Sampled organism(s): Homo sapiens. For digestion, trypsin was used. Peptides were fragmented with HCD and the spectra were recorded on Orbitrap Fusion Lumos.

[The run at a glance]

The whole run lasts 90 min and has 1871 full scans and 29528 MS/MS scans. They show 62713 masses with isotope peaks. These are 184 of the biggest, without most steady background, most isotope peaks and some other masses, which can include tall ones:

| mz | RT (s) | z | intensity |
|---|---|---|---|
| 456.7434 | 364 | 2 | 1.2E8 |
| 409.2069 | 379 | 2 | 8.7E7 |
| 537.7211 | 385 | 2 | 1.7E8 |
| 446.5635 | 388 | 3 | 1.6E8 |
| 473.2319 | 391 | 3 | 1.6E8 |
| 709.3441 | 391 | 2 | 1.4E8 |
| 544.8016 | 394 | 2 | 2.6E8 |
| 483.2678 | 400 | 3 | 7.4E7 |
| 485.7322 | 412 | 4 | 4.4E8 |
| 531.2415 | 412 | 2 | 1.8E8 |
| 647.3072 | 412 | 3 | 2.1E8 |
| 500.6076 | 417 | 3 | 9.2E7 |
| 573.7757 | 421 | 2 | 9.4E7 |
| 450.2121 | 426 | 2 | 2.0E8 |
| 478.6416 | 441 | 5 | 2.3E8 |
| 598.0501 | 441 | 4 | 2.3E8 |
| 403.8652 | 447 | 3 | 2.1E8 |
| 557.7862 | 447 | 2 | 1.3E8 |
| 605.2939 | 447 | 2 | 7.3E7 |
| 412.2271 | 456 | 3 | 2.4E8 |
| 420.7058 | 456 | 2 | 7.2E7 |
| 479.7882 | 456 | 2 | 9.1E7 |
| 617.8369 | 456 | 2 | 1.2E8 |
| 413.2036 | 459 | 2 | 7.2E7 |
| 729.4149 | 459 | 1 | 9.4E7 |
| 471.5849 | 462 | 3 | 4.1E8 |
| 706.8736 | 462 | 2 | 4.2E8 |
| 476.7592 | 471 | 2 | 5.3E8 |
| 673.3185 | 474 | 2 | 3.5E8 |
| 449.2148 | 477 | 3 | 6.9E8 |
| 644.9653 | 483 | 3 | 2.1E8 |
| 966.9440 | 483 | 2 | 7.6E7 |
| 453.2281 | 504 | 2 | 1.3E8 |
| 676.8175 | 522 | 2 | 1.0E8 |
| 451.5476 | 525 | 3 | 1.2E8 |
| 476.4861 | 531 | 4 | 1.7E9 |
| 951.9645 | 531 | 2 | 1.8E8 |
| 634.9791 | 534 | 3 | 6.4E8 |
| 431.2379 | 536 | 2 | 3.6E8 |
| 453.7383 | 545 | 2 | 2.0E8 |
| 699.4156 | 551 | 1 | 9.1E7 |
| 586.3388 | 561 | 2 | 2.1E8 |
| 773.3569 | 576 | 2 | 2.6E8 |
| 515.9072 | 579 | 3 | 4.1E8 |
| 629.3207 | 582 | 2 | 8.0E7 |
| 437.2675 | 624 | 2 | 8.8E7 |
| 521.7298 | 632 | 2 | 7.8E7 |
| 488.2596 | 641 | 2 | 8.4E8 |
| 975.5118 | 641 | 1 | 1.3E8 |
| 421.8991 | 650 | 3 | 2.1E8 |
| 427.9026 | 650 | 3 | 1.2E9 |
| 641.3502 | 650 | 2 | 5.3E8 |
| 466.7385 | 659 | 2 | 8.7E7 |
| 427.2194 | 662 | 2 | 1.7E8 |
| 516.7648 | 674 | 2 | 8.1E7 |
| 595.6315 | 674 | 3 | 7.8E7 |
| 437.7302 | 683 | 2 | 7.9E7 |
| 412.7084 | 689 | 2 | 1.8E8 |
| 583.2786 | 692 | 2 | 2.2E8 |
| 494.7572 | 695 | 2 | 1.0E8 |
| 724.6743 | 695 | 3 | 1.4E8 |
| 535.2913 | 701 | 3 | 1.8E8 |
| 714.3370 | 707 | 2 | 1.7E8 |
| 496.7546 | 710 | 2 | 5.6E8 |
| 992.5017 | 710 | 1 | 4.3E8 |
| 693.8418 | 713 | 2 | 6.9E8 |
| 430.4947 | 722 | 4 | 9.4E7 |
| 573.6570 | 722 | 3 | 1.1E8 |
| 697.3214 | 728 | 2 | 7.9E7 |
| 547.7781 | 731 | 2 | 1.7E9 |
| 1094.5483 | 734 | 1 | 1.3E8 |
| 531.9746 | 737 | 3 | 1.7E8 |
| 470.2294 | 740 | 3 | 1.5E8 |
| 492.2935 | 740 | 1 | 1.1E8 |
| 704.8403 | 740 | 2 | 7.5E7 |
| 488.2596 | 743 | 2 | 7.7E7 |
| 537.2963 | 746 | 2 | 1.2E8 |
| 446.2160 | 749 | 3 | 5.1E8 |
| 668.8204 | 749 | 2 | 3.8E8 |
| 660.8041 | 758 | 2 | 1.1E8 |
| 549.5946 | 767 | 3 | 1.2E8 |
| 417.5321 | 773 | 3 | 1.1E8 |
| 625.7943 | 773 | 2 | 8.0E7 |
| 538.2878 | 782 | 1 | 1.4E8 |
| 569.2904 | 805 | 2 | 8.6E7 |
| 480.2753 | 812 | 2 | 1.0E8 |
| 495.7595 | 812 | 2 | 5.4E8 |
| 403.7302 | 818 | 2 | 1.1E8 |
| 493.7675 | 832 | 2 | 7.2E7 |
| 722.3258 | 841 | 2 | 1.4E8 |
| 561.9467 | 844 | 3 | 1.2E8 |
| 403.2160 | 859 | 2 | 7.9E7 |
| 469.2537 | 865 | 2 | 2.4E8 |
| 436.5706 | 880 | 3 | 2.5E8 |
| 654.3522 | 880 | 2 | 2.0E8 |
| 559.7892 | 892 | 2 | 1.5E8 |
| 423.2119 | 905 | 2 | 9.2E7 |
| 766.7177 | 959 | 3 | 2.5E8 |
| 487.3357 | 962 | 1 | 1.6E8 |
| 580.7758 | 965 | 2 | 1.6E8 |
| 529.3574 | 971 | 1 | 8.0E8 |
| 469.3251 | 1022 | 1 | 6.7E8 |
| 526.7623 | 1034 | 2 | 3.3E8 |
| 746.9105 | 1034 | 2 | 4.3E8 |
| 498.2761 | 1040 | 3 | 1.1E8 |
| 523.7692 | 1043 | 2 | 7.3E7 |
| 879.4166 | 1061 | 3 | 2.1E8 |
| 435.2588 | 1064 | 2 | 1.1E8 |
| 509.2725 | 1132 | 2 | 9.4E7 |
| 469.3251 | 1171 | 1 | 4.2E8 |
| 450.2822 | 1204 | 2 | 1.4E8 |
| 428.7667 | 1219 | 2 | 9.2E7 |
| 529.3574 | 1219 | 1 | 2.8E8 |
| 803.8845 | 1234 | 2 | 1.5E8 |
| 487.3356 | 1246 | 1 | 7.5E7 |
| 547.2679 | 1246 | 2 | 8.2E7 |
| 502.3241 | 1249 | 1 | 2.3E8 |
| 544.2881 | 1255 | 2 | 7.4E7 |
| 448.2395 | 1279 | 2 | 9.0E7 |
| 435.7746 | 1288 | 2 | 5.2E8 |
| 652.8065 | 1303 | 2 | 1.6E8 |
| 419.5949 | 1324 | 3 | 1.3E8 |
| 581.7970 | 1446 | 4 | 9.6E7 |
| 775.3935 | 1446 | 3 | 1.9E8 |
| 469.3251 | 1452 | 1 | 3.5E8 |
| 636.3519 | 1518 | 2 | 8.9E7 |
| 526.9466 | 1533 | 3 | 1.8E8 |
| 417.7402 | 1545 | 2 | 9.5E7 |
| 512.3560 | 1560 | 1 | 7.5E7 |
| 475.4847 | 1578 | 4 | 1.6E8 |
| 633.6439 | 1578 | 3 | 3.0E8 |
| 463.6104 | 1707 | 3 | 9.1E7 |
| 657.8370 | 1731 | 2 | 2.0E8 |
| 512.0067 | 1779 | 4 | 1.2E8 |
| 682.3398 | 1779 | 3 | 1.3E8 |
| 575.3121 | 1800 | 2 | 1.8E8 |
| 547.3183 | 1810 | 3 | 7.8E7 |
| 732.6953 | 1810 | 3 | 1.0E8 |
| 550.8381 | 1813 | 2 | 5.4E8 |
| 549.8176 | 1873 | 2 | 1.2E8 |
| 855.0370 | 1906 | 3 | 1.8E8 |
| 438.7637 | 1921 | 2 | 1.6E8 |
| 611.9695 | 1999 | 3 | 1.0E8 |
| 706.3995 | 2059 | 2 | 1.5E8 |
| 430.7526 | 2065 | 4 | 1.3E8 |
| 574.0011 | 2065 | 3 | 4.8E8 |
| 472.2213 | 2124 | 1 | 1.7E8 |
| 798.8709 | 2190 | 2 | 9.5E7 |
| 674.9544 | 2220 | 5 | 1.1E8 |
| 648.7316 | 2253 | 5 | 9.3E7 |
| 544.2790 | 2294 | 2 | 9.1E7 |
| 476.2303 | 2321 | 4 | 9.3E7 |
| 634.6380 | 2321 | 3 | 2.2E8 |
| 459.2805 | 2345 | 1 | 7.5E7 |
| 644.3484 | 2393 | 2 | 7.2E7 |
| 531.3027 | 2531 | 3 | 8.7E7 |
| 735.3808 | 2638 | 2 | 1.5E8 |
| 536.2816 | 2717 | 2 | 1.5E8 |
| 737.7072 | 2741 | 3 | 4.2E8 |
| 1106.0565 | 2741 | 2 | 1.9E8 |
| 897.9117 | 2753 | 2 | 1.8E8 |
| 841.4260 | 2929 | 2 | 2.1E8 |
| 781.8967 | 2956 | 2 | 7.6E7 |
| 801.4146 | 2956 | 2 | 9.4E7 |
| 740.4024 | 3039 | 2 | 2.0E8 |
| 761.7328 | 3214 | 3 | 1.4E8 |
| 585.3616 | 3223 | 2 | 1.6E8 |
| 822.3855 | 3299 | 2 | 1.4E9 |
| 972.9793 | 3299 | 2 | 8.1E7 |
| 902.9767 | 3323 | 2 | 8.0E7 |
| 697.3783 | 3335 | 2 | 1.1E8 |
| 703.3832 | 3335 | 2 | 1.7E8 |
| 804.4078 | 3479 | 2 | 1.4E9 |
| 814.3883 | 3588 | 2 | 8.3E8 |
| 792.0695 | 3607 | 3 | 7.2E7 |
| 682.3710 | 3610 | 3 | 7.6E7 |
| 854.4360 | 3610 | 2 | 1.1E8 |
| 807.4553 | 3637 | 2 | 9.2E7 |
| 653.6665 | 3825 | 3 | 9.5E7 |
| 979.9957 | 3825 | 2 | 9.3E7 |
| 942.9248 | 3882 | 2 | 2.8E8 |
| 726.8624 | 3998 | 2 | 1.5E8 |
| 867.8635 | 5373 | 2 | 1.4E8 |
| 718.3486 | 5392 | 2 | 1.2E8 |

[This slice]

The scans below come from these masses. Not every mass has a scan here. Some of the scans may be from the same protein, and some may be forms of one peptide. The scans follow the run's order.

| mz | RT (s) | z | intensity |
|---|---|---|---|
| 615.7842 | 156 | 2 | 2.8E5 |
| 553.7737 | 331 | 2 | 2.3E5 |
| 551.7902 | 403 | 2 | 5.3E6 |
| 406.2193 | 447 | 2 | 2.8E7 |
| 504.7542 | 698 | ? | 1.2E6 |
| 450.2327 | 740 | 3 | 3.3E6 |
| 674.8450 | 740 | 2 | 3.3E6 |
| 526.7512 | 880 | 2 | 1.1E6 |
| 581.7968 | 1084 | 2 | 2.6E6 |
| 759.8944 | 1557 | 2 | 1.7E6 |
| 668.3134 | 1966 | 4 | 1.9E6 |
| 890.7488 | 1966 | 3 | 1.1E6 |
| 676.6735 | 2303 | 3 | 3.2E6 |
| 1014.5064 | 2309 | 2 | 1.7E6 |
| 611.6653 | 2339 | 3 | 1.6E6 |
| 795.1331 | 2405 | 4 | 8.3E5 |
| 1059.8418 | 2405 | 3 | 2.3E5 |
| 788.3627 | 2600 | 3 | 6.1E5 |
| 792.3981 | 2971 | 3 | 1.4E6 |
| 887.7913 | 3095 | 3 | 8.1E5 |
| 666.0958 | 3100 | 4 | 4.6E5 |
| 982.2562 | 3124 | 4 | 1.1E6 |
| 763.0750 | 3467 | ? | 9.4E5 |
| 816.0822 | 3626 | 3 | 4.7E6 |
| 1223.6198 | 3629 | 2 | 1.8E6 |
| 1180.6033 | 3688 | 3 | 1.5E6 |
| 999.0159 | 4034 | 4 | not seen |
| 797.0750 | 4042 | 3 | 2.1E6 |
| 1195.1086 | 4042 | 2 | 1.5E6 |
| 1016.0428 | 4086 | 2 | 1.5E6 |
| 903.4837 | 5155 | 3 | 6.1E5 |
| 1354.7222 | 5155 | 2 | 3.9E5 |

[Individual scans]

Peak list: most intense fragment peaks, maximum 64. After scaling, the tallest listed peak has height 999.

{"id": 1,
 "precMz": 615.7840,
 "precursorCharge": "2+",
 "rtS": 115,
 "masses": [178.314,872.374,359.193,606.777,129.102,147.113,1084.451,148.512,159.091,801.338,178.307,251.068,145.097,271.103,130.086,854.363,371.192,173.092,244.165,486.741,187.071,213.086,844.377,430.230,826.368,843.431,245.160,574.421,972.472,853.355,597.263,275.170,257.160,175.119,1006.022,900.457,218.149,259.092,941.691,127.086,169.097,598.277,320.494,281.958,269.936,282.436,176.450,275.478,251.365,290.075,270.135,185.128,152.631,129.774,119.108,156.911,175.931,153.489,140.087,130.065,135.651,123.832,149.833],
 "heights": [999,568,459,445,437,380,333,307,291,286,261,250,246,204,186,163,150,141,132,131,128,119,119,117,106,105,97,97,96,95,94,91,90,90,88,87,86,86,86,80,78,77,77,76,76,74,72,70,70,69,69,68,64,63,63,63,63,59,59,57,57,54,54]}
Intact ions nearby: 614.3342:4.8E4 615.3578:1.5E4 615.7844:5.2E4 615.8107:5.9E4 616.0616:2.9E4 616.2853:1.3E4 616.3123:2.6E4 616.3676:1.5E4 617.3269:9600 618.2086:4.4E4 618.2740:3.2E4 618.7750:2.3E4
Peptide: EEEGRAEAPDK, very strong
Protein: Microtubule-associated protein 1A (MAP1A, P78559)
Annotated peaks:
129.10: y1-H2O
130.09: y1-NH3
147.11: y1
259.09: b2
359.19: y3
430.23: y4
486.74: y9^2
606.78: parent-H2O^2
801.34: b7
843.43: y8
844.38: a8
854.36: b8-H2O
872.37: b8
972.47: y9
1084.45: b10

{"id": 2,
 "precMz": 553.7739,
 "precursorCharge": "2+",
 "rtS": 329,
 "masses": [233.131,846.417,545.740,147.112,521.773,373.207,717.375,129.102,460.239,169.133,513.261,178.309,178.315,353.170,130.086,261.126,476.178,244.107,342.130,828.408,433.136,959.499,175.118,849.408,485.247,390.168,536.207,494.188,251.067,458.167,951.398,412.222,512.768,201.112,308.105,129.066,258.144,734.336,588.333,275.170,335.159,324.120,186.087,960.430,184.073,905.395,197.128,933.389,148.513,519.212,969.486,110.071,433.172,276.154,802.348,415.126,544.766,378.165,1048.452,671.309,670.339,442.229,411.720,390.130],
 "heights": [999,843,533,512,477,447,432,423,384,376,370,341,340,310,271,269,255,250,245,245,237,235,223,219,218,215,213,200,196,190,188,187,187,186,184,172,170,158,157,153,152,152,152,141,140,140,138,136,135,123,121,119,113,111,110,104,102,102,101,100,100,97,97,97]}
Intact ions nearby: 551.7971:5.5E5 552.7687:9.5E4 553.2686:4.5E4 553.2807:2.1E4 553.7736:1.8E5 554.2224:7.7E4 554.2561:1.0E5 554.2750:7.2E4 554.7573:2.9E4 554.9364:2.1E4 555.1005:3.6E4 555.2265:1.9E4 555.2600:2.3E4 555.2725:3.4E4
Peptide: M(ox)LEEKSPEK, very strong
Protein: Microtubule-associated protein 1A (MAP1A, P78559)
Annotated peaks:
129.10: y1-H2O
130.09: y1-NH3
147.11: y1
197.13: b2-CH4SO
233.13: a2
258.14: y2-H2O
261.13: b2
276.15: y2
373.21: y3
390.17: b3
442.23: y4-H2O
460.24: y4
519.21: b4
521.77: parent-CH4SO^2
544.77: parent-H2O^2
588.33: y5
670.34: b6-CH4SO
717.38: y6
734.34: b6
828.41: y7-H2O
846.42: y7
959.50: y8
960.43: b8
Likely co-fragmented peptide: RQQEEMMR (2+, m/z 554.26): y1 175.12, b5 671.31, b6 802.35, b7 933.39, y7 951.40

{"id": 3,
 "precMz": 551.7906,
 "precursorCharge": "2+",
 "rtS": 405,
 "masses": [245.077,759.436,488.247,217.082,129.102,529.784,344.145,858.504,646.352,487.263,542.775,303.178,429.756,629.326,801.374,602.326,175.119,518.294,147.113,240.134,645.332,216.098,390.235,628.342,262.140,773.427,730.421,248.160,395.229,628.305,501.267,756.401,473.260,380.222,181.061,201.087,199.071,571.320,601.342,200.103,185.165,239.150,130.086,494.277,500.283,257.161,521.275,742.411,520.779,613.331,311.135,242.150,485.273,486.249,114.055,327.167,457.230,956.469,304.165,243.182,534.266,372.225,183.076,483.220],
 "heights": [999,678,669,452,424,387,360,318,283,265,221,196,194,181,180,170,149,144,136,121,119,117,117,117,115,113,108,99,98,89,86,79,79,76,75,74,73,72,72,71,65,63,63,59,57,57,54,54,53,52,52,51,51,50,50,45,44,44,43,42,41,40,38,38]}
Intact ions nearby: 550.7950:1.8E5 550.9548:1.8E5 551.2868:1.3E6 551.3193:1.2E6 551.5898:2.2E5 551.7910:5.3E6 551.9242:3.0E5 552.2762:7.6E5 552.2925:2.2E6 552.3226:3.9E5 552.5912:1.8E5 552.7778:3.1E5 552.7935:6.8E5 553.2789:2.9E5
Peptide: DEVLQQKDK, very strong
Protein: Microtubule-associated protein 1A (MAP1A, P78559)
Annotated peaks:
129.10: y1-H2O
130.09: y1-NH3
147.11: y1
217.08: a2
242.15: int(LQ)
245.08: b2
257.16: int(QK)
262.14: y2
344.15: b3
372.23: y3-H2O
380.22: y6^2
390.24: y3
429.76: y7^2
457.23: b4
485.27: y8-H2O^2
494.28: y8^2
500.28: y4-H2O
501.27: y4-NH3
518.29: y4
628.34: y5-H2O
629.33: y5-NH3
646.35: y5
742.41: y6-NH3
759.44: y6
858.50: y7
956.47: b8

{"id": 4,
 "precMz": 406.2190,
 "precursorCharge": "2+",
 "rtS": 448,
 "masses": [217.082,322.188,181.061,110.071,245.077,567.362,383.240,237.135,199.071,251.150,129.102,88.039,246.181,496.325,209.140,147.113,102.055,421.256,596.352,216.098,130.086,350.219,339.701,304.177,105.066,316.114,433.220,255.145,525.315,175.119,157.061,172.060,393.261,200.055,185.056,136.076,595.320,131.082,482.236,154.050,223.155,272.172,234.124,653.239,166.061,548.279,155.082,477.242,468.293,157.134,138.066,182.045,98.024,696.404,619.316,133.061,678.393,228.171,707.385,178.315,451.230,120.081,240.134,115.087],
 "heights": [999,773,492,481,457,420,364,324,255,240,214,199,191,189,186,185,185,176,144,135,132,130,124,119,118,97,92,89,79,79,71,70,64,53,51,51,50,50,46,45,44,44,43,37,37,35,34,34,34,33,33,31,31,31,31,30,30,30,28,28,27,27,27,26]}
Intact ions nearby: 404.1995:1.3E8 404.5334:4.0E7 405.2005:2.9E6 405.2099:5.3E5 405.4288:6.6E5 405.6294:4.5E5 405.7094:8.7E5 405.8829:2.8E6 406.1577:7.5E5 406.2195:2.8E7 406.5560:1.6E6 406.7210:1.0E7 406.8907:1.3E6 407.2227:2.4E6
Peptide: DEALHVK, very strong
Protein: Microtubule-associated protein 1A (MAP1A, P78559)
Annotated peaks:
88.04: a1
102.06: immonium E
110.07: immonium H
129.10: y1-H2O
130.09: y1-NH3
147.11: y1
209.14: int(HV-CO)
217.08: a2
223.16: int(LH-CO)
228.17: y2-H2O
237.14: int(HV)
245.08: b2
246.18: y2
251.15: int(LH)
316.11: b3
322.19: int(ALH)
339.70: y6-H2O^2
350.22: int(LHV)
383.24: y3
421.26: int(ALHV)
451.23: int(EALH)
496.33: y4
567.36: y5
678.39: y6-H2O
696.40: y6

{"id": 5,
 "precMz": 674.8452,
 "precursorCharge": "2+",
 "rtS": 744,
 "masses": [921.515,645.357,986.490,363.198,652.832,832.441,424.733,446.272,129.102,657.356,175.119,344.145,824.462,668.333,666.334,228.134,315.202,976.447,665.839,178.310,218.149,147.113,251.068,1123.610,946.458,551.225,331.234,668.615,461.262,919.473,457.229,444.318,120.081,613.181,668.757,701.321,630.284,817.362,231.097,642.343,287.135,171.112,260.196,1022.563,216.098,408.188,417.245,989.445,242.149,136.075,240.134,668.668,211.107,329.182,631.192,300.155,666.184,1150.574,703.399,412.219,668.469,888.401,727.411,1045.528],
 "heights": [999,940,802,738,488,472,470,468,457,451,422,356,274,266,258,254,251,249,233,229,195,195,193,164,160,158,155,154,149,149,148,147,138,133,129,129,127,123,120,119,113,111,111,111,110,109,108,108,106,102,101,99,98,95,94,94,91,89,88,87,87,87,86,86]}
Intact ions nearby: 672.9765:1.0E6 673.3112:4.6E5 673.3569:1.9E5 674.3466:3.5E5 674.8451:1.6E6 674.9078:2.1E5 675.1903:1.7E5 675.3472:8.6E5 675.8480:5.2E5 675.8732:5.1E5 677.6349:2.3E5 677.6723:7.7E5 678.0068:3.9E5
Peptide: TGGAVDRLTDTSR, strong
Protein: Tubulin polymerization-promoting protein family member 3 (TPPP3, Q9BW30)
Annotated peaks:
175.12: y1
216.10: b3
228.13: int(GAV)
287.14: b4
363.20: y3
424.73: y7^2
665.84: parent-H2O^2
666.33: parent-NH3^2
946.46: y8-NH3
986.49: b10
1045.53: y9-NH3

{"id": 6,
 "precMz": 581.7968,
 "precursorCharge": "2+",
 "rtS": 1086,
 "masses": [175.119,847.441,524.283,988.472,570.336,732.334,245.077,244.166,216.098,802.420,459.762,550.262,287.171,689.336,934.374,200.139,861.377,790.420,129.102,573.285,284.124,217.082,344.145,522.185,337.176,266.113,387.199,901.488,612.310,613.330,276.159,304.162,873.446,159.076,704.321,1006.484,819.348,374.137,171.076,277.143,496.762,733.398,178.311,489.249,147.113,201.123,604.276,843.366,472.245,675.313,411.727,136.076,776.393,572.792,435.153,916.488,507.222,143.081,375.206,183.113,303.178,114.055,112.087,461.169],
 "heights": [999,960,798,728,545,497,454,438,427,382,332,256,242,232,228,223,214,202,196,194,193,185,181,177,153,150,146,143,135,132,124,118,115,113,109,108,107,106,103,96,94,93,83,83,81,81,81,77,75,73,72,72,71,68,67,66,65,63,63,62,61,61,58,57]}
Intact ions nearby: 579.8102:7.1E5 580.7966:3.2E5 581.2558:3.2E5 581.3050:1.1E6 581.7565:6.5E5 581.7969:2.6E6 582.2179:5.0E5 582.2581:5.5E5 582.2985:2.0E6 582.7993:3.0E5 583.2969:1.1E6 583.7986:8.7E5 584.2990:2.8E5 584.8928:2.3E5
Peptide: DEVLRYPDR, very strong
Protein: Microtubule-associated protein 1A (MAP1A, P78559)
Annotated peaks:
112.09: immonium R-NH3
136.08: immonium Y
175.12: y1
217.08: a2
245.08: b2
344.15: b3
387.20: y3
459.76: y7^2
524.28: y8^2
550.26: y4
572.79: parent-H2O^2
573.29: parent-NH3^2
613.33: b5
689.34: y5-NH3
776.39: b6
802.42: y6-NH3
873.45: b7
901.49: y7-NH3
988.47: b8

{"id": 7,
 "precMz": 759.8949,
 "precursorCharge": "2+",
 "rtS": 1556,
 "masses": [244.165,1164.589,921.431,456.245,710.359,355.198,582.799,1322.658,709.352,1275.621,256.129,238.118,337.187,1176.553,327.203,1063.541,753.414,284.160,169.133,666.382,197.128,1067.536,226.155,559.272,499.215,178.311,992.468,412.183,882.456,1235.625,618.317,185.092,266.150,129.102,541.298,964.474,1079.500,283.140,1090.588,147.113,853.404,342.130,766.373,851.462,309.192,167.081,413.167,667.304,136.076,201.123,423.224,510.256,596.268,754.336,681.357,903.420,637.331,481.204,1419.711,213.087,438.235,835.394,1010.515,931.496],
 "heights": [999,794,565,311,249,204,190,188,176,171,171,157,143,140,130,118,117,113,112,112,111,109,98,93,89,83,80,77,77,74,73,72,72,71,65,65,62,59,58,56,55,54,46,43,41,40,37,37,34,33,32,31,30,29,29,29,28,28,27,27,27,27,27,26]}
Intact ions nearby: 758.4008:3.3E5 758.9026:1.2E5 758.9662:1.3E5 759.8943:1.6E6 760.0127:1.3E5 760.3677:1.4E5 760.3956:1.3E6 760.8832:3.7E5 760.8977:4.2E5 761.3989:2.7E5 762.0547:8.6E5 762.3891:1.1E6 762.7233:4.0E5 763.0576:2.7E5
Peptide: VPSAPGQESPIPDPK, very strong
Protein: Microtubule-associated protein 1A (MAP1A, P78559)
Annotated peaks:
129.10: y1-H2O
147.11: y1
167.08: int(PS-H2O)
169.13: a2
185.09: int(PS)
197.13: b2
213.09: int(PD)
226.16: y2-H2O
238.12: int(PSA-H2O)
244.17: y2
256.13: int(PSA)
266.15: b3-H2O
283.14: int(PGQ)
284.16: b3
327.20: a4
337.19: b4-H2O
355.20: b4
412.18: int(PGQE)
423.22: int(PIPD)
438.24: y4-H2O
456.25: y4
499.22: int(PGQES)
582.80: y11^2
596.27: int(PGQESP)
618.32: y12^2
637.33: b7
666.38: y6
710.36: y14^2
753.41: y7
766.37: b8
835.39: b9-H2O
853.40: b9
882.46: y8
1010.52: y9
1063.54: b11
1067.54: y10
1164.59: y11
1235.63: y12
1275.62: b13
1322.66: y13
1419.71: y14

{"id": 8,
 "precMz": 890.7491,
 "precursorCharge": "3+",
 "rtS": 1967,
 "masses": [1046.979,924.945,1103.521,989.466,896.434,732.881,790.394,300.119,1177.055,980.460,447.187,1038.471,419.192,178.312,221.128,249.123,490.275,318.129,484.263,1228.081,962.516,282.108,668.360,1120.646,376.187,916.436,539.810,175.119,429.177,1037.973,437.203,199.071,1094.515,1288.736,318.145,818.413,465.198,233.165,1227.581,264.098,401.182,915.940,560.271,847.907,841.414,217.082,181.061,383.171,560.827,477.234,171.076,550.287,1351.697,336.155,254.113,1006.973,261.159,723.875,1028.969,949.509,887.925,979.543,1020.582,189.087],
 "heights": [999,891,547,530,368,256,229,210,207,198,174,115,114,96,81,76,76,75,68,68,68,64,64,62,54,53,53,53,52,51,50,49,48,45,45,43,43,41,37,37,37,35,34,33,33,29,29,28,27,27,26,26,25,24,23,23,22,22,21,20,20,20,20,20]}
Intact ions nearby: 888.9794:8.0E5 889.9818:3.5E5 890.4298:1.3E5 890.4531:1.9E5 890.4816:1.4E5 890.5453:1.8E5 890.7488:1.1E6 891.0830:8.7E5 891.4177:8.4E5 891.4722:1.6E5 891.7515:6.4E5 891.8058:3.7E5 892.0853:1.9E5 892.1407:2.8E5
Peptide: ESTFLDEGPDDEQEVPLREHATR, very strong
Protein: Microtubule-associated protein 1A (MAP1A, P78559)
Annotated peaks:
175.12: y1
189.09: a2
199.07: b2-H2O
217.08: b2
221.13: int(TF-CO)
233.17: int(FL-CO)
249.12: int(TF)
261.16: int(FL)
300.12: b3-H2O
318.13: b3
318.15: int(STF-H2O)
336.16: int(STF)
376.19: int(FLD)
437.20: a4
447.19: b4-H2O
465.20: b4
477.23: int(TFLD)
484.26: y4
490.28: y8^2
539.81: y9^2
560.27: b5-H2O
668.36: y11^2
723.88: y12-H2O^2
732.88: y12^2
790.39: y13^2
847.91: y14^2
887.93: y15-NH3^2
896.43: y15^2
915.94: y16-H2O^2
916.44: y16-NH3^2
924.95: y16^2
962.52: y8-NH3
979.54: y8
980.46: y17-H2O^2
989.47: y17^2
1037.97: y18-H2O^2
1038.47: y18-NH3^2
1046.98: y18^2
1094.52: y19-H2O^2
1103.52: y19^2
1177.06: y20^2
1227.58: y21^2
1228.08: y21^2+i

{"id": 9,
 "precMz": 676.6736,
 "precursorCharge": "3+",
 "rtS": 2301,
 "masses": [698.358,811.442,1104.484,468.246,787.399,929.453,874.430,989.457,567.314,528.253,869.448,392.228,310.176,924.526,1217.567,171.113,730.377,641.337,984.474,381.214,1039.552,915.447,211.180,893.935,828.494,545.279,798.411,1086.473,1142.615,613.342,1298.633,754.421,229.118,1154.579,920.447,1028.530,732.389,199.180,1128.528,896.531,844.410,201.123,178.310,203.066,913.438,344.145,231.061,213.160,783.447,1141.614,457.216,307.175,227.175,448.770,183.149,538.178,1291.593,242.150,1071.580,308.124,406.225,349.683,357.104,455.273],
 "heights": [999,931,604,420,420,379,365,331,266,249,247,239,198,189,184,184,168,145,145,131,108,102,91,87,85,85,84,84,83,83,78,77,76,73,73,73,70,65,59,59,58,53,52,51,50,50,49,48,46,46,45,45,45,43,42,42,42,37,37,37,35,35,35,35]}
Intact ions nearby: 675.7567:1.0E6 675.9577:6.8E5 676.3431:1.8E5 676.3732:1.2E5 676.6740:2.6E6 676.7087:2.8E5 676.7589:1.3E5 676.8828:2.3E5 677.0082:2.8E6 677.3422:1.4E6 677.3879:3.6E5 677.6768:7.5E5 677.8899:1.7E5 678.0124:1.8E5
Peptide: GIAGRQDILDDSGYVSAYK, very strong
Protein: Tubulin polymerization-promoting protein family member 3 (TPPP3, Q9BW30)
Annotated peaks:
171.11: b2
199.18: int(IL-CO)
201.12: int(DI-CO)
203.07: int(DS)
227.18: int(IL)
229.12: int(DI)
231.06: int(DD)
242.15: b3
308.12: int(SGY)
310.18: y2
344.15: int(LDD)
349.68: b7^2
381.21: y3
406.23: b8^2
455.27: b5
457.22: int(GRQD)
468.25: y4
567.31: y5
698.36: b7
730.38: y6
783.45: a8
787.40: y7
811.44: b8
874.43: y8
893.94: y16^2
896.53: a9
920.45: y17-H2O^2
924.53: b9
929.45: y17^2
989.46: y9
1039.55: b10
1086.47: y10-H2O
1104.48: y10
1154.58: b11
1217.57: y11
1298.63: b13

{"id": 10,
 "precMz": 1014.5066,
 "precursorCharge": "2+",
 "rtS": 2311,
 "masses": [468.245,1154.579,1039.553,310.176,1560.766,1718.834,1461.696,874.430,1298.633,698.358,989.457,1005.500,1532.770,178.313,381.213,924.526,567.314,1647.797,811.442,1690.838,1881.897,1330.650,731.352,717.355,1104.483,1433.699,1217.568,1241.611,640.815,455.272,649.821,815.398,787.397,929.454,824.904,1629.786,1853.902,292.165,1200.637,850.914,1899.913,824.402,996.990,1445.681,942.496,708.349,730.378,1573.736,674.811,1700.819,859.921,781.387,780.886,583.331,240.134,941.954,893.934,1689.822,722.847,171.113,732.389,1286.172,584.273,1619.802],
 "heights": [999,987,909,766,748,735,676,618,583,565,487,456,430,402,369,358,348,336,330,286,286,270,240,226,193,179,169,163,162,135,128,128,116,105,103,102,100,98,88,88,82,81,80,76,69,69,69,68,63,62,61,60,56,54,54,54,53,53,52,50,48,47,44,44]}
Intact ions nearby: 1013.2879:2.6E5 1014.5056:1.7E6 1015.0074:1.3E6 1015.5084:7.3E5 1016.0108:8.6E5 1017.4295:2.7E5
Same neutral mass as scan 9, at another charge and at about the same time. The peaks in common include scan 9's y6, y7, y8, y9, y10, y11, y16^2 and y17^2.
Peptide: GIAGRQDILDDSGYVSAYK, very strong
Protein: Tubulin polymerization-promoting protein family member 3 (TPPP3, Q9BW30)
Annotated peaks:
171.11: b2
292.17: y2-H2O
310.18: y2
381.21: y3
455.27: b5
468.25: y4
567.31: y5
583.33: b6
640.82: b13-H2O^2
649.82: b13^2
698.36: b7
730.38: y6
731.35: b14^2
780.89: b15^2
781.39: b15^2+i
787.40: y7
811.44: b8
815.40: b16-H2O^2
824.40: b16^2
824.90: b16^2+i
850.91: b17-H2O^2
859.92: b17^2
874.43: y8
893.93: y16^2
924.53: b9
929.45: y17^2
989.46: y9
1005.50: parent-H2O^2
1039.55: b10
1104.48: y10
1154.58: b11
1217.57: y11
1241.61: b12
1298.63: b13
1330.65: y12
1433.70: a14
1445.68: y13
1461.70: b14
1532.77: a15
1560.77: b15
1573.74: y14
1619.80: a16
1629.79: b16-H2O
1647.80: b16
1690.84: a17
1700.82: b17-H2O
1718.83: b17
1853.90: a18
1881.90: b18

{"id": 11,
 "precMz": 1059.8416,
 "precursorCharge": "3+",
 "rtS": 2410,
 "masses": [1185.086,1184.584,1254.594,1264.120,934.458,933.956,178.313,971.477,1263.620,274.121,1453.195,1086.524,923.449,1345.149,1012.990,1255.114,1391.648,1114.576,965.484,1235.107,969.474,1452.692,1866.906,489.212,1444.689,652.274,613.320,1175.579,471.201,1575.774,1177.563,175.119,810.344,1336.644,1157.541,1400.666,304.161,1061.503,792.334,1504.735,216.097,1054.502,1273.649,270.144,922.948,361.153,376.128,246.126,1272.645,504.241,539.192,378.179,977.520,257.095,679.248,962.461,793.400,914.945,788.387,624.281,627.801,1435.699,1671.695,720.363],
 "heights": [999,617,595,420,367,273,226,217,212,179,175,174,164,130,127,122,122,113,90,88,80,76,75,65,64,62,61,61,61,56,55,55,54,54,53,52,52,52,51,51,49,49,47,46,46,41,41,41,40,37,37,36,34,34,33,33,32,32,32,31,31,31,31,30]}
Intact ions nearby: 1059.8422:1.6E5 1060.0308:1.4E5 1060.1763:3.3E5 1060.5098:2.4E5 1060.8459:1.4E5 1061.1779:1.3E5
Peptide: LC(cam)SQYGTPVFSAPGHALHPGEPALGEAEER, very strong
Protein: Microtubule-associated protein 1A (MAP1A, P78559)
Annotated peaks:
175.12: y1
216.10: int(SQ)
246.13: a2
274.12: b2
304.16: y2
361.15: b3
376.13: int(C(cam)SQ)
471.20: b4-H2O
489.21: b4
504.24: y4
539.19: int(C(cam)SQY)
613.32: int(PGHALH)
624.28: a5
627.80: y12^2
652.27: b5
788.39: y15^2
792.33: b7-H2O
810.34: b7
933.96: y18^2
934.46: y18^2+i
962.46: b18^2
969.47: y19^2
971.48: y9
1012.99: y20^2
1086.52: y21^2
1157.54: y11
1175.58: y23-H2O^2
1184.58: y23^2
1185.09: y23^2+i
1235.11: y24^2
1254.59: y12
1255.11: y25-NH3^2
1263.62: y25^2
1264.12: b25-H2O^2
1336.64: y26-NH3^2
1345.15: y26^2
1391.65: y13
1400.67: y27-NH3^2
1452.69: y28^2
1453.20: y28^2+i
1504.74: y14
1575.77: y15
1866.91: y18

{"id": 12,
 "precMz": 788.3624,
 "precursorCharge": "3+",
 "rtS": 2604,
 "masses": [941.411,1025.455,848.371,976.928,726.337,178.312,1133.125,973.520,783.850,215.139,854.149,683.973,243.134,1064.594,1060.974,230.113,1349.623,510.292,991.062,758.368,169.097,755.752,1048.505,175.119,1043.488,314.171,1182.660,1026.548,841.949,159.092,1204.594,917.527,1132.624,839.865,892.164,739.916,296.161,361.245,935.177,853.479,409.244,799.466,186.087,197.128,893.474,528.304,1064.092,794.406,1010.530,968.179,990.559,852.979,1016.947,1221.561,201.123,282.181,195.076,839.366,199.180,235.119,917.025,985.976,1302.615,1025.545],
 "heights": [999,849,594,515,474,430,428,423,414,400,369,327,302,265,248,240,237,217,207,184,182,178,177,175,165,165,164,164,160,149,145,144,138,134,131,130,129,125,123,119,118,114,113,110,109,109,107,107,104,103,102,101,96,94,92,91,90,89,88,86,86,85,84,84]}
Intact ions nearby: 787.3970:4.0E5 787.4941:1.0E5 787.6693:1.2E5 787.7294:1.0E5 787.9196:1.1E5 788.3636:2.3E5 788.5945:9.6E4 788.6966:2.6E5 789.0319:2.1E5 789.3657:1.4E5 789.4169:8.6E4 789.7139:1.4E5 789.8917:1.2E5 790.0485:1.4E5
Peptide: ELAPAWEDTSPEQDNRYWR, very strong
Protein: Microtubule-associated protein 1A (MAP1A, P78559)
Annotated peaks:
159.09: immonium W
169.10: int(AP)
175.12: y1
215.14: a2
243.13: b2
282.18: int(LAP)
296.16: b3-H2O
314.17: b3
683.97: y16^3
726.34: y11^2
783.85: y12^2
794.41: y5
839.37: y13-H2O^2
839.87: y13-NH3^2
848.37: y13^2
941.41: y14^2
976.93: y15^2
1016.95: y16-NH3^2
1025.46: y16^2
1060.97: y17^2

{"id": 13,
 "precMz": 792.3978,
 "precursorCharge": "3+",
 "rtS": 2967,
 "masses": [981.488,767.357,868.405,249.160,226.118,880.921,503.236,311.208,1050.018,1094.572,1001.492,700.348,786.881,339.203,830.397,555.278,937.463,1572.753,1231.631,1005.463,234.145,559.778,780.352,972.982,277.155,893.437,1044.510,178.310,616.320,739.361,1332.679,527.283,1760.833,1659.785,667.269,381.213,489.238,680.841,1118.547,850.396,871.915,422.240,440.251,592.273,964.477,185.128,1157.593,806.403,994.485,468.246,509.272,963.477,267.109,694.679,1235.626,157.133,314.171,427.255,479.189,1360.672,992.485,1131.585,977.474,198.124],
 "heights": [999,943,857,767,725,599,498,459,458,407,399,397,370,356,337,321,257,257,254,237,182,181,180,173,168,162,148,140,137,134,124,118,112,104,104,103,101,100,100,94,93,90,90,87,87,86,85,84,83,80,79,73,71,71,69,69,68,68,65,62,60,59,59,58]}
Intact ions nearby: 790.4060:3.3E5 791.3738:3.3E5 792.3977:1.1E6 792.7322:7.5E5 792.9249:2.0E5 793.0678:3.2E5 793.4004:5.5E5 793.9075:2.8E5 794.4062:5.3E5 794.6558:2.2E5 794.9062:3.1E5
Peptide: YLPGAITSPDEHILTPDSSFSK, very strong
Protein: Microtubule-associated protein 1A (MAP1A, P78559)
Annotated peaks:
157.13: int(AI-CO)
185.13: int(AI)
226.12: int(PGA)
234.15: y2
249.16: a2
267.11: int(EH)
277.16: b2
339.20: int(LPGA)
381.21: y3
440.25: int(PGAIT)
468.25: y4
479.19: int(PDEH)
527.28: int(PGAITS)
555.28: y5
592.27: int(PDEHI)
616.32: y11^2
680.84: y12^2
700.35: y20^3
767.36: y7
786.88: y14^2
830.40: y15^2
850.40: y8-H2O
868.41: y8
871.92: y16-H2O^2
880.92: y16^2
937.46: y17^2
963.48: y9-H2O
964.48: y9-H2O+i
972.98: y18^2
981.49: y9
992.49: y19-H2O^2
1001.49: y19^2
1050.02: y20^2
1094.57: y10
1231.63: y11
1360.67: y12
1572.75: y14
1659.79: y15
1760.83: y16

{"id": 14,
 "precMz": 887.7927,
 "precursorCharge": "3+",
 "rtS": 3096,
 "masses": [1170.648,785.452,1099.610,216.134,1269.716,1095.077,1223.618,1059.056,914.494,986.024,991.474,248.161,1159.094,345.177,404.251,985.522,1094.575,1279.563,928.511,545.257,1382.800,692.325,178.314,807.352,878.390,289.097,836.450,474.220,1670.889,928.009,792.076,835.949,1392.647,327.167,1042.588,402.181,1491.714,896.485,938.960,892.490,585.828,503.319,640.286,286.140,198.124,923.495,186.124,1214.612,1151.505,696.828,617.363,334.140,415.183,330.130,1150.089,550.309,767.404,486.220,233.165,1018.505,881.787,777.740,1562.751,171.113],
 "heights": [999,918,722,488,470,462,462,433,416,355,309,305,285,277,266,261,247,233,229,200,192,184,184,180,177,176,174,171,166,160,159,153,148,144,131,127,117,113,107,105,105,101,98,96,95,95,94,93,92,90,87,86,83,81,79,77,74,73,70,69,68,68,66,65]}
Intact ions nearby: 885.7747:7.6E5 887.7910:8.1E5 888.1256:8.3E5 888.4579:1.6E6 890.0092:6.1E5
Peptide: SKEEAFDAIC(cam)QLVAGKEPANVGVTK, very strong
Protein: Tubulin polymerization-promoting protein family member 3 (TPPP3, Q9BW30)
Annotated peaks:
171.11: int(VA)
186.12: int(GK)
198.12: b2-H2O
216.13: b2
248.16: y2
289.10: int(C(cam)Q)
327.17: b3-H2O
330.13: int(EEA)
334.14: int(AFD)
345.18: b3
402.18: int(IC(cam)Q)
404.25: y4
474.22: b4
503.32: y5
545.26: b5
550.31: y11^2
585.83: y12^2
617.36: y6
640.29: b11^2
692.33: b6
696.83: b12^2
785.45: y8
807.35: b7
835.95: y16^2
836.45: y16^2+i
878.39: b8
881.79: parent-H2O^3
892.49: y17^2
896.49: y9-H2O
914.49: y9
928.01: y18^2
928.51: y18^2+i
938.96: b17^2
985.52: y19^2
986.02: y19^2+i
991.47: b9
1042.59: y10
1059.06: y20^2
1094.58: y21^2
1095.08: y21^2+i
1099.61: y11
1150.09: y22-H2O^2
1151.51: b10
1159.09: y22^2
1170.65: y12
1214.61: y23-H2O^2
1223.62: y23^2
1269.72: y13
1279.56: b11
1382.80: y14
1392.65: b12
1491.71: b13
1562.75: b14
1670.89: y16

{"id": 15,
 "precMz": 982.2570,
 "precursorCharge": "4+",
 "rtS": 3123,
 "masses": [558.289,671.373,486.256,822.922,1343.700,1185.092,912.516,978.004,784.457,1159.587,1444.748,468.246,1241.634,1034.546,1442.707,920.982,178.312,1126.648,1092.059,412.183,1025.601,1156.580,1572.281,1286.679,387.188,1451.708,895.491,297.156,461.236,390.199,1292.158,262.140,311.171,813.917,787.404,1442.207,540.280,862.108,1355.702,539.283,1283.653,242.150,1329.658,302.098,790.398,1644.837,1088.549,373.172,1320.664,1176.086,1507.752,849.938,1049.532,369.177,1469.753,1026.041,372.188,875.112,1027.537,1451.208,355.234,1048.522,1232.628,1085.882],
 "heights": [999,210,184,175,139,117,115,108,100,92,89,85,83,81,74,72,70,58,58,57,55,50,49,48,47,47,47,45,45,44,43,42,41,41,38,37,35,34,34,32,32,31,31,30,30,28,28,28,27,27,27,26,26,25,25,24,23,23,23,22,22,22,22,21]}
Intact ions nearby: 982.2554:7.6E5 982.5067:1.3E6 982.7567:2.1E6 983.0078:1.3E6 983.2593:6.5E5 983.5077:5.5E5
Peptide: EEKVPPPRSPQAQEAPVNIDEGLTGC(cam)TIQLLPAQDK, very strong
Protein: Microtubule-associated protein 1A (MAP1A, P78559)
Annotated peaks:
242.15: int(IQ)
262.14: y2
297.16: int(PQA)
302.10: int(DEG)
311.17: int(PVN)
355.23: int(IQL)
369.18: b3-H2O
372.19: y3-H2O
373.17: y3-NH3
387.19: b3
390.20: y3
412.18: int(PAQD)
461.24: y4
468.25: b4-H2O
486.26: b4
539.28: int(PVNID)
540.28: y5-H2O
558.29: y5
671.37: y6
784.46: y7
787.40: b14^2
790.40: b22^3
813.92: b15-H2O^2
822.92: b15^2
895.49: y8-NH3
912.52: y8
920.98: b17^2
978.00: b18^2
1025.60: y9
1026.04: b19-NH3^2
1034.55: b19^2
1085.88: b30^3
1092.06: b20^2
1126.65: y10
1156.58: b21^2
1176.09: b22-H2O^2
1185.09: b22^2
1232.63: b23-H2O^2
1241.63: b23^2
1283.65: b24-NH3^2
1286.68: y11
1292.16: b24^2
1320.66: b25^2
1343.70: y12
1442.21: b27-H2O^2
1442.71: b27-H2O^2+i
1444.75: b13
1451.21: b27^2
1451.71: b27^2+i
1507.75: b28^2
1644.84: b15

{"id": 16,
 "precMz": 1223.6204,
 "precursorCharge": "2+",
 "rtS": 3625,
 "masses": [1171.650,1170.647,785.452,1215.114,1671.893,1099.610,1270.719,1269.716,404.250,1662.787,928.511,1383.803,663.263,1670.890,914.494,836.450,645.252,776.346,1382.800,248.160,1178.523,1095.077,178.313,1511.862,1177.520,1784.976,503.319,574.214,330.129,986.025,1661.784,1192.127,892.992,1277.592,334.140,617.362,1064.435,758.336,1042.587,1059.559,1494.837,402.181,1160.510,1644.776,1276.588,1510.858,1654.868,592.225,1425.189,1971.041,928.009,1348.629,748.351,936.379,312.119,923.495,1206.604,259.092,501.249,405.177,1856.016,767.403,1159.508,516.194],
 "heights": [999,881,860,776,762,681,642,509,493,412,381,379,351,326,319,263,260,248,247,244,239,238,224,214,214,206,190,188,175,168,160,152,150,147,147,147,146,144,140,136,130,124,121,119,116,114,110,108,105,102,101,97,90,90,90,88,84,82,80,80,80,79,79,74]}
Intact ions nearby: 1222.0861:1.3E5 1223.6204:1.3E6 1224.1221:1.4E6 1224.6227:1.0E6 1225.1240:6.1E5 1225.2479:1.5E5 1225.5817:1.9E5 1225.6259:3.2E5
Compared with scan 14, this peptide measures about 215.13 Da lighter. Recurring here: scan 14's y9, y10, y11, y12, y13, y14, y16 and y18^2. Moved by the same mass: that scan's b4 to 259.09 (b2 here), b5 to 330.13 (b3 here), b7 to 592.23 (b5 here), b8 to 663.26 (b6 here), b9 to 776.35 (b7 here).
Peptide: EEAFDAIC(cam)QLVAGKEPANVGVTK, very strong
Protein: Tubulin polymerization-promoting protein family member 3 (TPPP3, Q9BW30)
Annotated peaks:
248.16: y2
259.09: b2
312.12: b3-H2O
330.13: b3
334.14: int(AFD)
402.18: int(IC(cam)Q)
404.25: y4
405.18: int(AFDA)
501.25: int(C(cam)QLV)
503.32: y5
574.21: b5-H2O
592.23: b5
617.36: y6
645.25: b6-H2O
663.26: b6
748.35: a7
758.34: b7-H2O
776.35: b7
785.45: y8
914.49: y9
928.01: y18^2
936.38: b8
1042.59: y10
1064.44: b9
1099.61: y11
1159.51: b10-H2O
1170.65: y12
1171.65: y12+i
1177.52: b10
1178.52: b10+i
1215.11: parent-NH3^2
1269.72: y13
1270.72: y13+i
1276.59: b11
1277.59: b11+i
1382.80: y14
1383.80: y14+i
1510.86: y15
1661.78: b15
1670.89: y16

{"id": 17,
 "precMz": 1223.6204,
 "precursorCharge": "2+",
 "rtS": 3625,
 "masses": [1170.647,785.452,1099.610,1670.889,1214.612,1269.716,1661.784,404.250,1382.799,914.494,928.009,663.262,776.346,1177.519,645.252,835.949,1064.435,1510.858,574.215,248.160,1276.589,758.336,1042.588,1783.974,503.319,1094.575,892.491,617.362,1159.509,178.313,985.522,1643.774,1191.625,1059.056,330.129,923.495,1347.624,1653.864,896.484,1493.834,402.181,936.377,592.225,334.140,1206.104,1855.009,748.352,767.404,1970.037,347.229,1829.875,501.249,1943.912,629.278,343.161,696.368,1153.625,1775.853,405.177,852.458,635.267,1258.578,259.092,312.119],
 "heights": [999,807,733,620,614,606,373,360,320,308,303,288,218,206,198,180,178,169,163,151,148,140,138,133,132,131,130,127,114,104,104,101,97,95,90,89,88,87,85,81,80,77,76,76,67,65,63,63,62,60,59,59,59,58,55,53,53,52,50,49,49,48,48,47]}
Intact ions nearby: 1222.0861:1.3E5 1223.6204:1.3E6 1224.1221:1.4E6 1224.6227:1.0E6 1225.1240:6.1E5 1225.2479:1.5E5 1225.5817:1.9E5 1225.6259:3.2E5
The same precursor as scan 16 and at about the same time. Shared peaks include scan 16's y10, y11, y12, y13, y14, y15, y16 and y18^2.
Peptide: EEAFDAIC(cam)QLVAGKEPANVGVTK, very strong
Protein: Tubulin polymerization-promoting protein family member 3 (TPPP3, Q9BW30)
Annotated peaks:
248.16: y2
259.09: b2
312.12: b3-H2O
330.13: b3
334.14: int(AFD)
347.23: y3
402.18: int(IC(cam)Q)
404.25: y4
405.18: int(AFDA)
501.25: int(C(cam)QLV)
503.32: y5
574.22: b5-H2O
592.23: b5
617.36: y6
635.27: a6
645.25: b6-H2O
663.26: b6
748.35: a7
758.34: b7-H2O
776.35: b7
785.45: y8
835.95: y16^2
892.49: y17^2
896.48: y9-H2O
914.49: y9
928.01: y18^2
936.38: b8
985.52: y19^2
1042.59: y10
1059.06: y20^2
1064.44: b9
1094.58: y21^2
1099.61: y11
1153.63: y12-NH3
1159.51: b10-H2O
1170.65: y12
1177.52: b10
1214.61: parent-H2O^2
1258.58: b11-H2O
1269.72: y13
1276.59: b11
1347.62: b12
1382.80: y14
1493.83: y15-NH3
1510.86: y15
1643.77: b15-H2O
1653.86: y16-NH3
1661.78: b15
1670.89: y16
1783.97: y17
1829.88: b17
1855.01: y18
1943.91: b18
1970.04: y19

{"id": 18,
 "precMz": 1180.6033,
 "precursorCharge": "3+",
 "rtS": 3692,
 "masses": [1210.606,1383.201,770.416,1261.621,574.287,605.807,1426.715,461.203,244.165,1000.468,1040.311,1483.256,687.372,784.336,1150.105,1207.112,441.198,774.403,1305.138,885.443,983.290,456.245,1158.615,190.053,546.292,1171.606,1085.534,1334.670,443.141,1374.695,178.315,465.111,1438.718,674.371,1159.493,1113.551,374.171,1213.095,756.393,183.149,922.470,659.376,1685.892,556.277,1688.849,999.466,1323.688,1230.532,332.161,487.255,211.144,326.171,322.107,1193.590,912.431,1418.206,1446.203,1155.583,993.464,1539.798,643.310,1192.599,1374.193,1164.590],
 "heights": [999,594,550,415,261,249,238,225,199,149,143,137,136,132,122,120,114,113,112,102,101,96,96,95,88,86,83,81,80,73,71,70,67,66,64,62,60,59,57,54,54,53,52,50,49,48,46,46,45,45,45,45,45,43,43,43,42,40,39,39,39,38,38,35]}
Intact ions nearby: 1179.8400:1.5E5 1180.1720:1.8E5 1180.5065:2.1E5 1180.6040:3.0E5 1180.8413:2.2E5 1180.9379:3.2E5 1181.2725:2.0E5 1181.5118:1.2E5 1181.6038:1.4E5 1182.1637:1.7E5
Peptide: SPFEIISPPASPPEMVGQRVPSAPGQESPIPDPK selected as M+1, strong
Protein: Microtubule-associated protein 1A (MAP1A, P78559)
Annotated peaks:
244.17: y2
326.17: int(IPD)
332.16: b3
374.17: int(PFE)
456.25: y4
461.20: b4
487.26: int(PFEI)
546.29: a5
556.28: b5-H2O
574.29: b5
659.38: a6
687.37: b6
756.39: b7-H2O
774.40: b7
1164.59: y11
1207.11: y23^2
1334.67: y26^2
1374.19: y27-H2O^2
1374.70: y27-NH3^2
1383.20: y27^2
1418.21: y28-NH3^2
1426.72: y28^2
1483.26: y29^2
1539.80: y30^2

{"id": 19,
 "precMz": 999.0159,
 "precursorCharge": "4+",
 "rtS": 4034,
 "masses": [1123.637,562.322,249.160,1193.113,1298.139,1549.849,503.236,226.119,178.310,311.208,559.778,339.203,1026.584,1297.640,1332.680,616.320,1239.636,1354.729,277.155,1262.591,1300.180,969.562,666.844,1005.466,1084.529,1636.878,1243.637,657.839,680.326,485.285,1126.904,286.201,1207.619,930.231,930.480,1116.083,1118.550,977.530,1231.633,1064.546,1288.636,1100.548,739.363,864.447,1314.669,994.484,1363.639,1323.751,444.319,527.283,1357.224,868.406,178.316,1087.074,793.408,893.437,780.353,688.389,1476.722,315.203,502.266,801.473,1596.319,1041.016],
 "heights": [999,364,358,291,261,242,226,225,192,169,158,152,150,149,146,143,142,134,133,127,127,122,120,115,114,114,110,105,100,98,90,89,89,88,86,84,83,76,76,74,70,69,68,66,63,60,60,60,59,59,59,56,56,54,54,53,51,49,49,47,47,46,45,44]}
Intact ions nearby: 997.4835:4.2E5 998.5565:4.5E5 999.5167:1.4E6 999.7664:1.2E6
Peptide: YLPGAITSPDEHILTPDSSFSKSPESLPGPALEDIAIK, strong
Protein: Microtubule-associated protein 1A (MAP1A, P78559)
Annotated peaks:
226.12: int(PGA)
249.16: a2
277.16: b2
339.20: int(LPGA)
444.32: y4
485.29: y9^2
502.27: b5
527.28: int(PGAITS)
562.32: y11^2
688.39: y6
801.47: y7
969.56: y9
1026.58: y10
1087.07: y21^2
1123.64: y11
1126.90: y32^3
1193.11: y23^2
1239.64: y36^3
1243.64: y24^2
1300.18: y25^2
1323.75: y13
1549.85: y15
1636.88: y16

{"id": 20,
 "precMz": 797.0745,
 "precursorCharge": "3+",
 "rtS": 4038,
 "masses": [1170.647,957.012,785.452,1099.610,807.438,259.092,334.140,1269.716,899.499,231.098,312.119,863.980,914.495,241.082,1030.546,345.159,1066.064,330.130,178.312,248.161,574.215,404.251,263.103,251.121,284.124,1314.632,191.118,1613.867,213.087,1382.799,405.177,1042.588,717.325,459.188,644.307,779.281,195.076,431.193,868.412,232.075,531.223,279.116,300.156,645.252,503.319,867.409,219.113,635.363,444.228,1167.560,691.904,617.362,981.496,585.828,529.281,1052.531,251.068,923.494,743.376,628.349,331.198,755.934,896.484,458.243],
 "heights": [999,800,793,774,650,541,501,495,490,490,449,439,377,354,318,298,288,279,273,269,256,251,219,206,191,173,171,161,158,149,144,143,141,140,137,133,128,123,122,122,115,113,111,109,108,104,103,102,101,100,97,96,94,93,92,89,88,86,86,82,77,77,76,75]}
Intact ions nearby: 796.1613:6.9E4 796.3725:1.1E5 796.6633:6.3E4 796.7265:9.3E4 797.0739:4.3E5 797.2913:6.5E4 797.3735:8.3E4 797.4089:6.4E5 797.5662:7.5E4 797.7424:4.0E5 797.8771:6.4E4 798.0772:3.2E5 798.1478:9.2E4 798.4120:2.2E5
Relative to scan 16, this peptide measures about 57.02 Da lighter. The peaks in common include that scan's y6, y8, y9, y10, y11, y12, y13 and y14. Moved by the same mass, divided by the ion's charge: that scan's y16 to 1613.87, y18^2 to 899.50.
Peptide: EEAFDAICQLVAGKEPANVGVTK, very strong
Protein: Tubulin polymerization-promoting protein family member 3 (TPPP3, Q9BW30)
Annotated peaks:
191.12: int(AF-CO)
219.11: int(AF)
231.10: a2
232.08: int(CQ)
241.08: b2-H2O
248.16: y2
259.09: b2
263.10: int(FD)
300.16: int(DAI)
312.12: b3-H2O
330.13: b3
334.14: int(AFD)
345.16: int(ICQ)
404.25: y4
405.18: int(AFDA)
444.23: int(CQLV)
458.24: int(ICQL)
459.19: b4-H2O
503.32: y5
574.22: b5-H2O
585.83: y12^2
617.36: y6
635.36: y13^2
645.25: b6-H2O
691.90: y14^2
755.93: y15^2
785.45: y8
807.44: y16^2
863.98: y17^2
896.48: y9-H2O
899.50: y18^2
914.50: y9
957.01: y19^2
1030.55: y20^2
1042.59: y10
1066.06: y21^2
1099.61: y11
1170.65: y12
1269.72: y13
1382.80: y14
1613.87: y16

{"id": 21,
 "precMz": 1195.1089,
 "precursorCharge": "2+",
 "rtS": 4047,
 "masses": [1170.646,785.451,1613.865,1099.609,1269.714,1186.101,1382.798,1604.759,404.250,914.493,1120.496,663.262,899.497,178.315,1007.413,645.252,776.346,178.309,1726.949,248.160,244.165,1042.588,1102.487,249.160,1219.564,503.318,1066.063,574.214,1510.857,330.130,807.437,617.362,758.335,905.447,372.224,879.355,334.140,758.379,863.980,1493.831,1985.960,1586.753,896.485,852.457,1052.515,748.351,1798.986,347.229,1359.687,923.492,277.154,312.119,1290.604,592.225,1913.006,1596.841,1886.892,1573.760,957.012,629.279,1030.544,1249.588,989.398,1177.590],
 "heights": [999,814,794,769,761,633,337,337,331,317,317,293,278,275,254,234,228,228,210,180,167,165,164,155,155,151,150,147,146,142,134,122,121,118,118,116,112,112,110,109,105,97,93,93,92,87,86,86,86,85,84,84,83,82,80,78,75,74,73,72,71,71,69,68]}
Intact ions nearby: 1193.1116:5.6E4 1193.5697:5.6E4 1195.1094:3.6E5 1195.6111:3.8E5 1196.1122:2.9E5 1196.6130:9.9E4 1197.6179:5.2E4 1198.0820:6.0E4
The same neutral mass as scan 20, in a different charge state and at about the same time. Shared peaks include that scan's y14, y16, y16^2, y17^2, y18^2, y19^2, y20^2 and y21^2.
Peptide: EEAFDAICQLVAGKEPANVGVTK, very strong
Protein: Tubulin polymerization-promoting protein family member 3 (TPPP3, Q9BW30)
Annotated peaks:
248.16: y2
312.12: b3-H2O
330.13: b3
334.14: int(AFD)
347.23: y3
404.25: y4
503.32: y5
574.21: b5-H2O
592.23: b5
617.36: y6
645.25: b6-H2O
663.26: b6
748.35: a7
758.34: b7-H2O
776.35: b7
785.45: y8
807.44: y16^2
863.98: y17^2
879.36: b8
896.49: y9-H2O
899.50: y18^2
914.49: y9
957.01: y19^2
989.40: b9-H2O
1007.41: b9
1030.54: y20^2
1042.59: y10
1066.06: y21^2
1099.61: y11
1102.49: b10-H2O
1120.50: b10
1170.65: y12
1186.10: parent-H2O^2
1219.56: b11
1269.71: y13
1290.60: b12
1382.80: y14
1493.83: y15-NH3
1510.86: y15
1586.75: b15-H2O
1596.84: y16-NH3
1604.76: b15
1613.87: y16
1726.95: y17
1886.89: b18
1913.01: y19
1985.96: b19

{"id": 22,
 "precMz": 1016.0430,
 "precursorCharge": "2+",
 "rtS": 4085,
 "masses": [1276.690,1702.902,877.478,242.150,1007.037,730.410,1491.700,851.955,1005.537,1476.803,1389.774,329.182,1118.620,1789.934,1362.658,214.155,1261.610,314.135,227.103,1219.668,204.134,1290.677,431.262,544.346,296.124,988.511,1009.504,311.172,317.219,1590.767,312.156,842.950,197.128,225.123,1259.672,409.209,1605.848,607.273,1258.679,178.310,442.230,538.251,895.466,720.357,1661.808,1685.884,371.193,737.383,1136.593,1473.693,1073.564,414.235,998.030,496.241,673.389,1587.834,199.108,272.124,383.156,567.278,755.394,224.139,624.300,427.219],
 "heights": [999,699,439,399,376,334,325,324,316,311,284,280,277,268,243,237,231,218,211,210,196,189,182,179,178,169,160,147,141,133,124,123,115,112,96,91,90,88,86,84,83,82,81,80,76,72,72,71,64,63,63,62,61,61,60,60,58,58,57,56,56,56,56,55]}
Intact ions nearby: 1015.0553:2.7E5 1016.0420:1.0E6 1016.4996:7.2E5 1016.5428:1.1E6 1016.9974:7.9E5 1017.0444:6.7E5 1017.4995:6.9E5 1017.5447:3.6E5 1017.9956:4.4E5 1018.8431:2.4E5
Peptide: QLSPESLGTLQFGELNLGK, very strong
Protein: Microtubule-associated protein 1A (MAP1A, P78559)
Annotated peaks:
199.11: int(PE-CO)
204.13: y2
214.16: a2
224.14: b2-H2O
225.12: b2-NH3
227.10: int(PE)
242.15: b2
296.12: int(SPE-H2O)
311.17: b3-H2O
312.16: b3-NH3
314.14: int(SPE)
317.22: y3
329.18: b3
409.21: b4-NH3
414.24: y4-NH3
427.22: int(LSPE)
431.26: y4
538.25: b5-NH3
544.35: y5
624.30: b6-H2O
673.39: y6
730.41: y7
737.38: b7-H2O
755.39: b7
842.95: y16-H2O^2
851.96: y16^2
877.48: y8
895.47: y17^2
988.51: y9-NH3
1005.54: y9
1007.04: parent-H2O^2
1118.62: y10
1136.59: b11-H2O
1219.67: y11
1258.68: y12-H2O
1259.67: y12-NH3
1276.69: y12
1389.77: y13
1476.80: y14
1587.83: y15-H2O
1605.85: y15
1685.88: y16-NH3
1702.90: y16
1789.93: y17

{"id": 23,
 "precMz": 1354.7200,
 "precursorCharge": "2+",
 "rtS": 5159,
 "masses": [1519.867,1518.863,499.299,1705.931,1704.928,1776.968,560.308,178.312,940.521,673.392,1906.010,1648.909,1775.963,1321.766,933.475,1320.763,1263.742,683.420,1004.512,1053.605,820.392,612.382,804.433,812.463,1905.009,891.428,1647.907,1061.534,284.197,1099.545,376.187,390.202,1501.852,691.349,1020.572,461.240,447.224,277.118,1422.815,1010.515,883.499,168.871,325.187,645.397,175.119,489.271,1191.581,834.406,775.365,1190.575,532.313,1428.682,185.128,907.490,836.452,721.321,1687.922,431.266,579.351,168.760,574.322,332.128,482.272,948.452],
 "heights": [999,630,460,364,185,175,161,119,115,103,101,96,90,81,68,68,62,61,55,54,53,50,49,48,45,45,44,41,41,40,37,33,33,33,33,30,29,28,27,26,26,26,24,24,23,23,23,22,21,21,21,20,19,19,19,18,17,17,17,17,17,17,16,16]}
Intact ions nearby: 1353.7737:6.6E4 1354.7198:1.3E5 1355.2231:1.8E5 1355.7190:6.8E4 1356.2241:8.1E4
Peptide: AIVFEIMEAGEPTGPILGAEALPGGLR, very strong
Protein: Microtubule-associated protein 1A (MAP1A, P78559)
Annotated peaks:
175.12: y1
185.13: b2
277.12: int(FE)
284.20: b3
325.19: int(LPGG)
332.13: int(MEA)
376.19: int(VFE)
390.20: int(FEI)
431.27: b4
482.27: y5-NH3
489.27: int(IVFE)
499.30: y5
532.31: a5
560.31: b5
579.35: int(PTGPIL)
612.38: y6
645.40: a6
673.39: b6
683.42: y7
804.43: b7
812.46: y8
883.50: y9
933.48: b8
940.52: y10
1004.51: b9
1053.61: y11
1061.53: b10
1190.58: b11
1191.58: b11+i
1263.74: y13
1320.76: y14
1321.77: y14+i
1518.86: y16
1519.87: y16+i
1647.91: y17
1704.93: y18
1705.93: y18+i
1775.96: y19
1776.97: y19+i
1905.01: y20
1906.01: y20+i

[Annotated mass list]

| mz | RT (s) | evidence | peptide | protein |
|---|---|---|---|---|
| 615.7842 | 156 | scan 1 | EEEGRAEAPDK | MAP1A |
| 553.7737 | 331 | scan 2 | M(ox)LEEKSPEK | MAP1A |
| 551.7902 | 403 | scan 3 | DEVLQQKDK | MAP1A |
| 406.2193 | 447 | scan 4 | DEALHVK | MAP1A |
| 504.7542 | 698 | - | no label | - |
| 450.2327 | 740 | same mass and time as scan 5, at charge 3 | TGGAVDRLTDTSR | TPPP3 |
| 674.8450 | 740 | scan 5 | TGGAVDRLTDTSR | TPPP3 |
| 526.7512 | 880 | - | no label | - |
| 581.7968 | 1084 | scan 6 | DEVLRYPDR | MAP1A |
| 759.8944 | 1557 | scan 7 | VPSAPGQESPIPDPK | MAP1A |
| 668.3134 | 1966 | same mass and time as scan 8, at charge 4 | ESTFLDEGPDDEQEVPLREHATR | MAP1A |
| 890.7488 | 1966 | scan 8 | ESTFLDEGPDDEQEVPLREHATR | MAP1A |
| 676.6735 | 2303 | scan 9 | GIAGRQDILDDSGYVSAYK | TPPP3 |
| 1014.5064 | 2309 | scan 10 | GIAGRQDILDDSGYVSAYK | TPPP3 |
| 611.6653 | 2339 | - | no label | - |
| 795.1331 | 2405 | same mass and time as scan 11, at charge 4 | LC(cam)SQYGTPVFSAPGHALHPGEPALGEAEER | MAP1A |
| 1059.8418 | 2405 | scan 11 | LC(cam)SQYGTPVFSAPGHALHPGEPALGEAEER | MAP1A |
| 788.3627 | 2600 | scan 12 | ELAPAWEDTSPEQDNRYWR | MAP1A |
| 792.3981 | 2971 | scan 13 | YLPGAITSPDEHILTPDSSFSK | MAP1A |
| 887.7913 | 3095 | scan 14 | SKEEAFDAIC(cam)QLVAGKEPANVGVTK | TPPP3 |
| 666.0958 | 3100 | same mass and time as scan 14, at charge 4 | SKEEAFDAIC(cam)QLVAGKEPANVGVTK | TPPP3 |
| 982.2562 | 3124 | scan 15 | EEKVPPPRSPQAQEAPVNIDEGLTGC(cam)TIQLLPAQDK | MAP1A |
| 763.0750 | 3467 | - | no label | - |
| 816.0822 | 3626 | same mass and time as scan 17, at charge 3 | EEAFDAIC(cam)QLVAGKEPANVGVTK | TPPP3 |
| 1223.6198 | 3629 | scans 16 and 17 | EEAFDAIC(cam)QLVAGKEPANVGVTK | TPPP3 |
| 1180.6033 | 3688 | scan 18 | SPFEIISPPASPPEMVGQRVPSAPGQESPIPDPK selected as M+1 | MAP1A |
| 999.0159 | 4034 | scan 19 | YLPGAITSPDEHILTPDSSFSKSPESLPGPALEDIAIK | MAP1A |
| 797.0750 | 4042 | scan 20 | EEAFDAICQLVAGKEPANVGVTK | TPPP3 |
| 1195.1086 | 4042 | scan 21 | EEAFDAICQLVAGKEPANVGVTK | TPPP3 |
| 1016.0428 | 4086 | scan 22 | QLSPESLGTLQFGELNLGK | MAP1A |
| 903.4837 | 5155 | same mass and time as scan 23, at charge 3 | AIVFEIMEAGEPTGPILGAEALPGGLR | MAP1A |
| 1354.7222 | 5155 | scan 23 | AIVFEIMEAGEPTGPILGAEALPGGLR | MAP1A |

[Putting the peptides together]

- Scans 1, 2, 3, 4, 6, 7, 8, 11, 12, 13, 15, 18, 19, 22 and 23: 15 peptides of Microtubule-associated protein 1A (MAP1A, P78559). These scans cover residues 954-983, 1061-1123, 1135-1143, 1216-1234, 1304-1341, 1364-1372, 1391-1397, 1595-1603, 1666-1684, 1726-1748, 1791-1824 and 1917-1927 of its 2803 residues.
- Scans 5, 9, 10, 14, 16, 17, 20 and 21: 4 peptides of Tubulin polymerization-promoting protein family member 3 (TPPP3, Q9BW30). These scans cover residues 91-115, 118-130 and 147-165 of its 176 residues.